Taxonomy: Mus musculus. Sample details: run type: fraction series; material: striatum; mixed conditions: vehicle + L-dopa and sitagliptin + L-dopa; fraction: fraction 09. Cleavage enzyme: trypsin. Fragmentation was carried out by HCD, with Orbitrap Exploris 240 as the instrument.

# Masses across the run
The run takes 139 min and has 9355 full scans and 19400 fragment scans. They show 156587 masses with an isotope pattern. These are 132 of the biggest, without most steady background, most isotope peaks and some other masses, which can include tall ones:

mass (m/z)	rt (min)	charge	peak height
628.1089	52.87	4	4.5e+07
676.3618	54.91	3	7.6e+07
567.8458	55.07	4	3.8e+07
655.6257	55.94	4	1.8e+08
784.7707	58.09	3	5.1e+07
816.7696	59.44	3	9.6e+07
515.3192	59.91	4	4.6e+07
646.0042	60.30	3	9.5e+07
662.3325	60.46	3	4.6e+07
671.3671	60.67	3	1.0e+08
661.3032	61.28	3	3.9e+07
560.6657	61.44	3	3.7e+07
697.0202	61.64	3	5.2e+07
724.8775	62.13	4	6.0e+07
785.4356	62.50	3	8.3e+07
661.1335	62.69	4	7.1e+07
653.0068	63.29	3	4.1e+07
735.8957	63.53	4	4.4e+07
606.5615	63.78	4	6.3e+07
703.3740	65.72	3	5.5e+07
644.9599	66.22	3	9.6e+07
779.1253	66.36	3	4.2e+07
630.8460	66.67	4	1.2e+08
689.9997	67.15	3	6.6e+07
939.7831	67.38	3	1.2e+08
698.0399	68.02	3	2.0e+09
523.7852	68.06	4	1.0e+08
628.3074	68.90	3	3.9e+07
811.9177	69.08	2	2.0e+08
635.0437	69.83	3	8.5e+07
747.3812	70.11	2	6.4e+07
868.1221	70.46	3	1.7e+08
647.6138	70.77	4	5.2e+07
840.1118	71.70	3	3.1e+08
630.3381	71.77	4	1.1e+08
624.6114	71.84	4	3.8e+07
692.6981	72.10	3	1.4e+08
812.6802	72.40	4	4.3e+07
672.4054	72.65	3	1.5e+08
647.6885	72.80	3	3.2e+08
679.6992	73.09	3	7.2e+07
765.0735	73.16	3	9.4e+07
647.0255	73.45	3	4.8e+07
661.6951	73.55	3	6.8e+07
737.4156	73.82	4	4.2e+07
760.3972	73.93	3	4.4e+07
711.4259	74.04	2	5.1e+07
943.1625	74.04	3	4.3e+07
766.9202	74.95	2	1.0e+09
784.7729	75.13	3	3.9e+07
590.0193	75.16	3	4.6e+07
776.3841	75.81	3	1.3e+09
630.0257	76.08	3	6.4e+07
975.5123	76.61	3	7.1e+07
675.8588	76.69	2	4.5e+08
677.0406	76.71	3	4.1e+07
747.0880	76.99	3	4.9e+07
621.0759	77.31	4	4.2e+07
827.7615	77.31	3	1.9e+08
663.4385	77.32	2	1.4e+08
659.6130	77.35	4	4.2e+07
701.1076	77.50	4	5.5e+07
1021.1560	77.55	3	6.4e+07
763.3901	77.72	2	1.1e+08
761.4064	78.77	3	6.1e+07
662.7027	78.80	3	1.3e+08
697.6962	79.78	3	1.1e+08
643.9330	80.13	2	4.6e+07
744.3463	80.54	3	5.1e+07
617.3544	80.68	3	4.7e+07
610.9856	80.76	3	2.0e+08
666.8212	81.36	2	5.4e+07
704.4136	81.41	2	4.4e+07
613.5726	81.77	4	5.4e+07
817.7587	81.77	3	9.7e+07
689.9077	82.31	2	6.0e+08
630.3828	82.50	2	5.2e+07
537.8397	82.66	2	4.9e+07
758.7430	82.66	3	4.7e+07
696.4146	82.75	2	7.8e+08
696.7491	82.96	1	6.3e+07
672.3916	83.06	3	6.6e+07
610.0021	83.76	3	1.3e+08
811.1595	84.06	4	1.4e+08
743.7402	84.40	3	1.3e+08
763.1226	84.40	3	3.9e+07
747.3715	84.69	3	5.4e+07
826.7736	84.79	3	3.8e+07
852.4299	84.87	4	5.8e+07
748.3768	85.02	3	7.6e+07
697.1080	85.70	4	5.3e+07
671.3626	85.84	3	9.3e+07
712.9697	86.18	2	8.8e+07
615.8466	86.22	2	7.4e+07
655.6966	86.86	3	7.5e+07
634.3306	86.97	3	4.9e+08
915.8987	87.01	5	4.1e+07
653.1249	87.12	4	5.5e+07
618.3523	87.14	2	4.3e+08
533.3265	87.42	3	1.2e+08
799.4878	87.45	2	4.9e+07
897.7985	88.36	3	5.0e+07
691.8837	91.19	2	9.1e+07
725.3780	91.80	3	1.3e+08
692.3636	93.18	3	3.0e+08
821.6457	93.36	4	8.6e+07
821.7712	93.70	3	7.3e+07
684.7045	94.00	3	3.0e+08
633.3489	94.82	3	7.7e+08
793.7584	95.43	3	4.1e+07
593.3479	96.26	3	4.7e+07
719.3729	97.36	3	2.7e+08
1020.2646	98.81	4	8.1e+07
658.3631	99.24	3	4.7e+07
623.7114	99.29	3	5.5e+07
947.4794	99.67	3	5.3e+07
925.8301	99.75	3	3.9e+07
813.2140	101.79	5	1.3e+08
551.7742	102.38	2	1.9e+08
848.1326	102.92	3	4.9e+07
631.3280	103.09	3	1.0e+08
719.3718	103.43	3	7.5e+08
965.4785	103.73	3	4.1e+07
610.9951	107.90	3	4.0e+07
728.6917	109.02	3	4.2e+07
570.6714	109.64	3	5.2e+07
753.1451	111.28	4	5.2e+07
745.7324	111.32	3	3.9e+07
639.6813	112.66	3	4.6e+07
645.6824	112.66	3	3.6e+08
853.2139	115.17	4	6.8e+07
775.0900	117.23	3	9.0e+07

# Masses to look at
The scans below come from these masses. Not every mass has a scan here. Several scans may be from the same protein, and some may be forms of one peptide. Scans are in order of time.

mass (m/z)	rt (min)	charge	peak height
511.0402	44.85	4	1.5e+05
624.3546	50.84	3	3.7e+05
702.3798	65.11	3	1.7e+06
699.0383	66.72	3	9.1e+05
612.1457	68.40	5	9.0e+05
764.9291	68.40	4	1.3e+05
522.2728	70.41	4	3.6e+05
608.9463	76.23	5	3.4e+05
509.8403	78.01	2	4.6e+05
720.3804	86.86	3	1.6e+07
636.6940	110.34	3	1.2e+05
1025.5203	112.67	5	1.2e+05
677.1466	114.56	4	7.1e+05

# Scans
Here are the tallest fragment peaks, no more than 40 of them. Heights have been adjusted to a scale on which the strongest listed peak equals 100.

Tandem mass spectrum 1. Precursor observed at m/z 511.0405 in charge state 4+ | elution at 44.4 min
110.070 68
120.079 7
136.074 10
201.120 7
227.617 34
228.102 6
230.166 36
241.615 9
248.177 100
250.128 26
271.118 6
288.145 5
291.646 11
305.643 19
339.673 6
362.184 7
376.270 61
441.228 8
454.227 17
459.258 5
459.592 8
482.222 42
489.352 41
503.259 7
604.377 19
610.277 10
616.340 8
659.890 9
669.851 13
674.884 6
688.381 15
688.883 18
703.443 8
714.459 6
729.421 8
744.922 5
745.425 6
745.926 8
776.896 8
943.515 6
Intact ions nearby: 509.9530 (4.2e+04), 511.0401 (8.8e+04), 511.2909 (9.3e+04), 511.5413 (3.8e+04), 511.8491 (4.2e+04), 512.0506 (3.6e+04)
Top hit: (tmt)-MRGHQLLSADVDIK(tmt), probability 0.90
Protein: Vesicle-fusing ATPase (Nsf, P46460)
Peak annotations: 110.070 is immonium H; 376.270 is y1+; 489.352 is y2+; 230.166 is cleaved tag; 604.377 is y3+; 669.851 is b10++; 776.896 is b12++; 703.443 is y4+

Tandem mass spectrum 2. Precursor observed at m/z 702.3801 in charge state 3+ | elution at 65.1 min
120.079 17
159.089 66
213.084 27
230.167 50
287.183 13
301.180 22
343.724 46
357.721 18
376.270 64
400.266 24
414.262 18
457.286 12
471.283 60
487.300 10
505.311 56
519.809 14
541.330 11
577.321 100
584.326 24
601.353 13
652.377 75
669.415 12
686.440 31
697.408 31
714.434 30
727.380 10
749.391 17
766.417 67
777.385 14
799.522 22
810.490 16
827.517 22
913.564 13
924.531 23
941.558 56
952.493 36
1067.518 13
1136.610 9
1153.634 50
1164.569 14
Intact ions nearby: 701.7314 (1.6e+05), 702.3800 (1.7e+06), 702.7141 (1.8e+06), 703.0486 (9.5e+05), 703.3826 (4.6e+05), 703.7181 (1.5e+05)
Top hit: (tmt)-RQSIINPDWNFEK(tmt), probability 0.99
Protein: Vesicle-fusing ATPase (Nsf, P46460)
Peak annotations: 577.321 is b8++; 652.377 is y3+; 766.417 is y4+; 159.089 is immonium W; 376.270 is y1+; 471.283 is b6++; 505.311 is y2+; 941.558 is b6+; 230.167 is cleaved tag; 1153.634 is b8+; 952.493 is y5+; 686.440 is a4+; 697.408 is b4-NH3+; 714.434 is b4+; 213.084 is internal-PD; 584.326 is b3-NH3+; 924.531 is b6-NH3+; 827.517 is b5+; 799.522 is a5+; 301.180 is b3++; 414.262 is b5++; 357.721 is b4++; 749.391 is y4-NH3+; 120.079 is immonium F; 810.490 is b5-NH3+; 519.809 is b7++; 1164.569 is y7+; 913.564 is a6+; 1067.518 is y6+; 601.353 is b3+; 487.300 is y2-H2O+; 727.380 is b10++; 1136.610 is b8-NH3+

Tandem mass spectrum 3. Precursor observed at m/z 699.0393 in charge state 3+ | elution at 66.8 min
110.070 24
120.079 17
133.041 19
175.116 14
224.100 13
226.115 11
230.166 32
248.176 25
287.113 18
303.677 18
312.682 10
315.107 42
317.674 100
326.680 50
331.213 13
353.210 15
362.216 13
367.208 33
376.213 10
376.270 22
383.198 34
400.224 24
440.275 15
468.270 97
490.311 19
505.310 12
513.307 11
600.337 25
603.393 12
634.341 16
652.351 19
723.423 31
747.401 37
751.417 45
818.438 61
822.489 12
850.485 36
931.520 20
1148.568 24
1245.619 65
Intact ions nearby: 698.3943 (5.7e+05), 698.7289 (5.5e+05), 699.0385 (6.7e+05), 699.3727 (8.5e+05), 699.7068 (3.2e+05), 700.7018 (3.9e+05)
Top hit: (tmt)-THPSVVPGC(cam)IAFSLPQR, probability 0.99
Protein: Vesicle-fusing ATPase (Nsf, P46460)
Peak annotations: 317.674 is b4-H2O++; 468.270 is b2+; 1245.619 is y11+; 818.438 is y7+; 326.680 is b4++; 751.417 is b5+; 315.107 is internal-PGC(cam); 747.401 is y6+; 850.485 is b6+; 383.198 is y3-NH3+; 367.208 is b5-H2O++; 230.166 is cleaved tag; 723.423 is a5+; 600.337 is y5+; 1148.568 is y10+; 110.070 is immonium H; 400.224 is y3+; 931.520 is y8+; 133.041 is immonium C(cam); 652.351 is b4+; 120.079 is immonium F; 634.341 is b4-H2O+; 440.275 is a2+; 353.210 is internal-VVPG; 175.116 is y1+; 331.213 is b1+; 822.489 is a6+; 226.115 is internal-PQ; 513.307 is y4+; 376.213 is b5++

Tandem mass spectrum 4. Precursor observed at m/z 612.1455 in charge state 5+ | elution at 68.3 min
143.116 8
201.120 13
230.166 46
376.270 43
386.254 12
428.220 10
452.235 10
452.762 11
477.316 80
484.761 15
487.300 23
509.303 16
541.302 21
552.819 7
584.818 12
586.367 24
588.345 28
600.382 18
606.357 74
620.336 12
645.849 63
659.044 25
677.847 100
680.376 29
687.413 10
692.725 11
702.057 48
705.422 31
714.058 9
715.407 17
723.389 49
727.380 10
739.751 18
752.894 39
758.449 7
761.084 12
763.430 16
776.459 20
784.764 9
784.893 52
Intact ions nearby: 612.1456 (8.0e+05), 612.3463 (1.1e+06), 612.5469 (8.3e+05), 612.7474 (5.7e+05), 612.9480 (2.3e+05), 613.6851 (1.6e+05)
Top hit: (tmt)-M(ox)RGHQLLSADVDIK(tmt)ELAVETK(tmt), probability 0.99
Protein: Vesicle-fusing ATPase (Nsf, P46460)
Peak annotations: 677.847 is b10++; 477.316 is y2+; 606.357 is y3+; 784.893 is b12++; 723.389 is b15+++; 230.166 is cleaved tag; 376.270 is y1+; 705.422 is y4+; 680.376 is b14+++; 588.345 is y3-H2O+; 586.367 is internal-DIK(tmt); 487.300 is internal-K(tmt)E; 541.302 is b7++; 776.459 is y5+; 600.382 is internal-IK(tmt)E; 715.407 is internal-DIK(tmt)E; 484.761 is b6++; 201.120 is internal-LS; 584.818 is b8++; 761.084 is b16+++; 620.336 is b9++; 452.235 is b10+++; 727.380 is b4+; 428.220 is b5++; 687.413 is y4-H2O+; 784.764 is b17+++; 758.449 is y5-H2O+

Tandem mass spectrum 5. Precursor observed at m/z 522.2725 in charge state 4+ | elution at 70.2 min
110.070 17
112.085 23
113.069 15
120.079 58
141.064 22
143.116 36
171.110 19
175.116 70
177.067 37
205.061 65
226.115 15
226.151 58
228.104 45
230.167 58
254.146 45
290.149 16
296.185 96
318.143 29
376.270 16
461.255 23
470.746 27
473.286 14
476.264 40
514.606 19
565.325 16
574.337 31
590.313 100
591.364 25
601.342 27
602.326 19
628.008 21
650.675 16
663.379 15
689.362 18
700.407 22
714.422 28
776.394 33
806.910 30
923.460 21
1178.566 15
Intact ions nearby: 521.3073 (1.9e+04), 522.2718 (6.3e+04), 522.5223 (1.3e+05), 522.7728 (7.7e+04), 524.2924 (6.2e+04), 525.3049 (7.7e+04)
Top hit: M(ox)GIGGLDK(tmt)EFSDIFRR, probability 0.90
Protein: Vesicle-fusing ATPase (Nsf, P46460)
Peak annotations: 590.313 is y13+++; 296.185 is y4++; 175.116 is y1+; 205.061 is b2+; 230.167 is cleaved tag; 120.079 is immonium F; 254.146 is b3-CH4SO+; 476.264 is y9+++; 177.067 is a2+; 143.116 is internal-GI-CO; 776.394 is y6-NH3+; 574.337 is y4-NH3+; 318.143 is b3+; 470.746 is y7++; 591.364 is y4+; 112.085 is immonium R-NH3; 461.255 is y3-NH3+; 141.064 is b2-CH4SO+; 923.460 is y7-NH3+; 628.008 is y14+++; 602.326 is internal-DK(tmt)E; 171.110 is internal-GI; 514.606 is y10+++; 689.362 is y5-NH3+; 290.149 is a3+; 473.286 is internal-DK(tmt)

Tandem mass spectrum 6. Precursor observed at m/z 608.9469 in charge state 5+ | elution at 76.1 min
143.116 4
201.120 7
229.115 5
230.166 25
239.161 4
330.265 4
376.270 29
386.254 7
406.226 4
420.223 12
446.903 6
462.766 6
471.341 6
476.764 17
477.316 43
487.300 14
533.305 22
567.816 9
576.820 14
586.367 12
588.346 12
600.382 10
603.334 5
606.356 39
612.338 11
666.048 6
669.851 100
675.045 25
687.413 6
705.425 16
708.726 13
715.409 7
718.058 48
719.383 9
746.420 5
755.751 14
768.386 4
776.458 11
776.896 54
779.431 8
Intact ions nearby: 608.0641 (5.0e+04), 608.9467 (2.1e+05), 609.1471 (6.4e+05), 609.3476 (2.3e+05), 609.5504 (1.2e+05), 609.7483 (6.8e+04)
Compared with scan 4, the neutral mass is about 15.99 Da lighter. Shared peaks include scan 4's y1+, y2+, y3+, y4+ and y5+. Shifted by that mass, divided by the ion's charge: that scan's b5++ to 420.223, b6++ to 476.764, b7++ to 533.305, b8++ to 576.820, b9++ to 612.338.
Top hit: (tmt)-MRGHQLLSADVDIK(tmt)ELAVETK(tmt), probability 0.99
Protein: Vesicle-fusing ATPase (Nsf, P46460)
Peak annotations: 669.851 is b10++; 776.896 is b12++; 718.058 is b15+++; 477.316 is y2+; 606.356 is y3+; 376.270 is y1+; 230.166 is cleaved tag; 675.045 is b14+++; 533.305 is b7++; 476.764 is b6++; 705.425 is y4+; 576.820 is b8++; 487.300 is internal-K(tmt)E; 755.751 is b16+++; 420.223 is b5++; 588.346 is y3-H2O+; 586.367 is internal-DIK(tmt); 612.338 is b9++; 776.458 is y5+; 600.382 is internal-IK(tmt)E; 567.816 is b8-H2O++; 719.383 is b11++; 779.431 is b17+++; 715.409 is internal-DIK(tmt)E; 201.120 is internal-LS; 446.903 is b10+++; 471.341 is internal-IK(tmt); 687.413 is y4-H2O+; 603.334 is b9-H2O++; 229.115 is internal-DI; 239.161 is y2++; 768.386 is b12-NH3++

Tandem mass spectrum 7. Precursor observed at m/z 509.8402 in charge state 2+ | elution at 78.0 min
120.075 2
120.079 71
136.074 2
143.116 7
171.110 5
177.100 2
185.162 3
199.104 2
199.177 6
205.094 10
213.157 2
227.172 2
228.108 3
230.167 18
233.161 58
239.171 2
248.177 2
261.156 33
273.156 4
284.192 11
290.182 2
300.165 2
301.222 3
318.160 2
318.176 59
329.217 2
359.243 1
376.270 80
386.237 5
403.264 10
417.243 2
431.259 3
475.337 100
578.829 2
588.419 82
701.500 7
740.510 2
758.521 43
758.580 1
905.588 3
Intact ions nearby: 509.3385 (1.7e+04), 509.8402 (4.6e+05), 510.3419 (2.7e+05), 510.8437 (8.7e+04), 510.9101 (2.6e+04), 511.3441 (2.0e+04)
Top hit: LFGLLVK(tmt), probability 0.99
Protein: Vesicle-fusing ATPase (Nsf, P46460) (or a close relative)
Peak annotations: 475.337 is y2+; 588.419 is y3+; 376.270 is y1+; 120.079 is immonium F; 318.176 is b3+; 233.161 is a2+; 758.521 is y5+; 261.156 is b2+; 230.167 is cleaved tag; 284.192 is internal-GLL; 403.264 is a4+; 205.094 is internal-FG; 143.116 is internal-GL-CO; 701.500 is y4+; 199.177 is internal-LL-CO; 171.110 is internal-GL; 905.588 is y6+; 185.162 is internal-LV-CO; 431.259 is b4+; 300.165 is b3-H2O+; 227.172 is internal-LL; 213.157 is internal-LV; 290.182 is a3+; 177.100 is internal-FG-CO; 359.243 is y1-NH3+

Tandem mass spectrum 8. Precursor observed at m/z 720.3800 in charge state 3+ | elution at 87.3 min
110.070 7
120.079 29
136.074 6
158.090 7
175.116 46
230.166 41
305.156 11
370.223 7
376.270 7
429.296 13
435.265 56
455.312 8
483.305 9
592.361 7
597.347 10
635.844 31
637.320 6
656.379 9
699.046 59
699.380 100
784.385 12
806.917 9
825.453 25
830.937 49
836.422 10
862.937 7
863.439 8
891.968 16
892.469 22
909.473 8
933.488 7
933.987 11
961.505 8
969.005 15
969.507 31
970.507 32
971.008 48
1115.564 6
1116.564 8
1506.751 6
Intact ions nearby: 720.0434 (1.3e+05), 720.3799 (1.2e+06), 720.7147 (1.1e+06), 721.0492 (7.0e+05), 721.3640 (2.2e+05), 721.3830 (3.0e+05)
Top hit: (tmt)-M(ox)GIGGLDK(tmt)EFSDIFR, probability 0.99
Protein: Vesicle-fusing ATPase (Nsf, P46460)
Peak annotations: 699.380 is p-CH4SO+++ isotope; 699.046 is p-CH4SO+++; 435.265 is y3+; 175.116 is y1+; 230.166 is cleaved tag; 635.844 is y8++; 120.079 is immonium F; 825.453 is b7-CH4SO+; 892.469 is y14++ isotope; 891.968 is y14++; 784.385 is y6+; 305.156 is y2-NH3+; 597.347 is b5-CH4SO+; 806.917 is y12++; 483.305 is b3-CH4SO+; 863.439 is b12++ isotope; 158.090 is y1-NH3+; 370.223 is b2-CH4SO+; 862.937 is b12++; 637.320 is y5+

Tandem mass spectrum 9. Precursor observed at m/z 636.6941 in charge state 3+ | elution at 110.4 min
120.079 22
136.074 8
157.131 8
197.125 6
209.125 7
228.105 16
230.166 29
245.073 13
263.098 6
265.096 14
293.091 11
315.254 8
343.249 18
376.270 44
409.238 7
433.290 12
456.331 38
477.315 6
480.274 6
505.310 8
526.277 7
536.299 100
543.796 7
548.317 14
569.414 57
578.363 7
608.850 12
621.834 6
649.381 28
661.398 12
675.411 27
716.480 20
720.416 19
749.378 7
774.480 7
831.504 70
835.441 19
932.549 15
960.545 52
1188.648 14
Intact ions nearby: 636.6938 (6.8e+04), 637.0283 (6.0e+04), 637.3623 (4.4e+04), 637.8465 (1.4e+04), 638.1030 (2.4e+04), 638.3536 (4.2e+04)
Top hit: (tmt)-IIIFDEIDAIC(cam)K(tmt), probability 0.99
Protein: Vesicle-fusing ATPase (Nsf, P46460)
Peak annotations: 536.299 is y2+; 831.504 is b5+; 569.414 is b3+; 960.545 is b6+; 376.270 is y1+; 456.331 is b2+; 230.166 is cleaved tag; 649.381 is y3+; 120.079 is immonium F; 716.480 is b4+; 835.441 is y5+; 720.416 is y4+; 343.249 is b1+; 932.549 is a6+; 1188.648 is b8+; 245.073 is internal-DE; 315.254 is a1+; 263.098 is internal-FD

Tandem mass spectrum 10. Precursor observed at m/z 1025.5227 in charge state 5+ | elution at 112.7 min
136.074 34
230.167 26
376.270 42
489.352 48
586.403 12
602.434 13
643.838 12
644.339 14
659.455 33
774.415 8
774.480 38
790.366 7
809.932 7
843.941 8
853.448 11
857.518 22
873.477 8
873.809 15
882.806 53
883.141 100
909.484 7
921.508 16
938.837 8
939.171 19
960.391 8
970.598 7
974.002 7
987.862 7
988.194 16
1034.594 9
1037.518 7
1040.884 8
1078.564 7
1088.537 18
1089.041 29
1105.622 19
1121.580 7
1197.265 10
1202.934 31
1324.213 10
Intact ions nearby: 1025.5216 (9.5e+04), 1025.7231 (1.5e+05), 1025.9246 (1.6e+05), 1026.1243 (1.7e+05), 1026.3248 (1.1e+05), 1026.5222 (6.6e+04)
Top hit: (tmt)-AESLQVTRGDFLASLENDIK(tmt)PAFGTNQEDYASYIM(ox)N(deam)GIIK(tmt), probability 0.90
Protein: Vesicle-fusing ATPase (Nsf, P46460)
Peak annotations: 883.141 is b20+++ isotope; 882.806 is b20+++; 489.352 is y2+; 376.270 is y1+; 774.480 is y5+; 136.074 is immonium Y; 659.455 is y4+; 1089.041 is b18++ isotope; 230.167 is cleaved tag; 857.518 is y6-CH4SO+; 939.171 is b22+++ isotope; 1088.537 is b18++; 921.508 is y6+; 988.194 is b23+++ isotope; 644.339 is b10++ isotope; 602.434 is y3+; 643.838 is b10++; 1034.594 is y7+; 843.941 is b14-H2O++; 938.837 is b22+++; 1078.564 is b26+++; 970.598 is y7-CH4SO+; 987.862 is b23+++; 909.484 is b15++; 974.002 is b16++

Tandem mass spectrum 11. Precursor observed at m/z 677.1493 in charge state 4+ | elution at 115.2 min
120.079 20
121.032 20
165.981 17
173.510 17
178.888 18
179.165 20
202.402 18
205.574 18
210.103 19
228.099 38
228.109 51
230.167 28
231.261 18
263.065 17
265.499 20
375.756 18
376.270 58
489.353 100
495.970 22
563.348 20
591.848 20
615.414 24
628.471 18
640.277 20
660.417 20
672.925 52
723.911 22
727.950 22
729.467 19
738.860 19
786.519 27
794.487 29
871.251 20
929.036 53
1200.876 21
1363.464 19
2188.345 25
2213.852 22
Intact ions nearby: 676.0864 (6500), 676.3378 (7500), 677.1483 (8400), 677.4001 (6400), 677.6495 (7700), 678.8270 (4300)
Top hit: (tmt)-LFGLLVK(tmt)DIEAM(ox)DPSILK(tmt), probability 0.90
Protein: Vesicle-fusing ATPase (Nsf, P46460)
Peak annotations: 489.353 is y2+; 376.270 is y1+; 672.925 is b8++; 230.167 is cleaved tag; 786.519 is y5+; 615.414 is b7++; 660.417 is b4+; 120.079 is immonium F; 729.467 is b9++

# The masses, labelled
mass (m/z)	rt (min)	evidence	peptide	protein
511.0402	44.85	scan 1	(tmt)-MRGHQLLSADVDIK(tmt)	Nsf
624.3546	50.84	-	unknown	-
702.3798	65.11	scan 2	(tmt)-RQSIINPDWNFEK(tmt)	Nsf
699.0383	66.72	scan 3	(tmt)-THPSVVPGC(cam)IAFSLPQR	Nsf
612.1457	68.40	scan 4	(tmt)-M(ox)RGHQLLSADVDIK(tmt)ELAVETK(tmt)	Nsf
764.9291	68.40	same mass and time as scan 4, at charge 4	(tmt)-M(ox)RGHQLLSADVDIK(tmt)ELAVETK(tmt)	Nsf
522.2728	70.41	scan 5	M(ox)GIGGLDK(tmt)EFSDIFRR	Nsf
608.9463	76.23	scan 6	(tmt)-MRGHQLLSADVDIK(tmt)ELAVETK(tmt)	Nsf
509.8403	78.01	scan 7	LFGLLVK(tmt)	Nsf (or a close relative)
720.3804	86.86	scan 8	(tmt)-M(ox)GIGGLDK(tmt)EFSDIFR	Nsf
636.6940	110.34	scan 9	(tmt)-IIIFDEIDAIC(cam)K(tmt)	Nsf
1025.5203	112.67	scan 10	(tmt)-AESLQVTRGDFLASLENDIK(tmt)PAFGTNQEDYASYIM(ox)N(deam)GIIK(tmt)	Nsf
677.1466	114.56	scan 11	(tmt)-LFGLLVK(tmt)DIEAM(ox)DPSILK(tmt)	Nsf

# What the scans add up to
- Scans 1, 2, 3, 4, 5, 6, 7, 8, 9, 10 and 11: 10 peptides of Vesicle-fusing ATPase (Nsf, P46460). These scans cover residues 51-67, 144-161, 205-233, 324-335, 414-434 and 470-509 of its 744 residues. 1 of the peptides could also come from a close relative.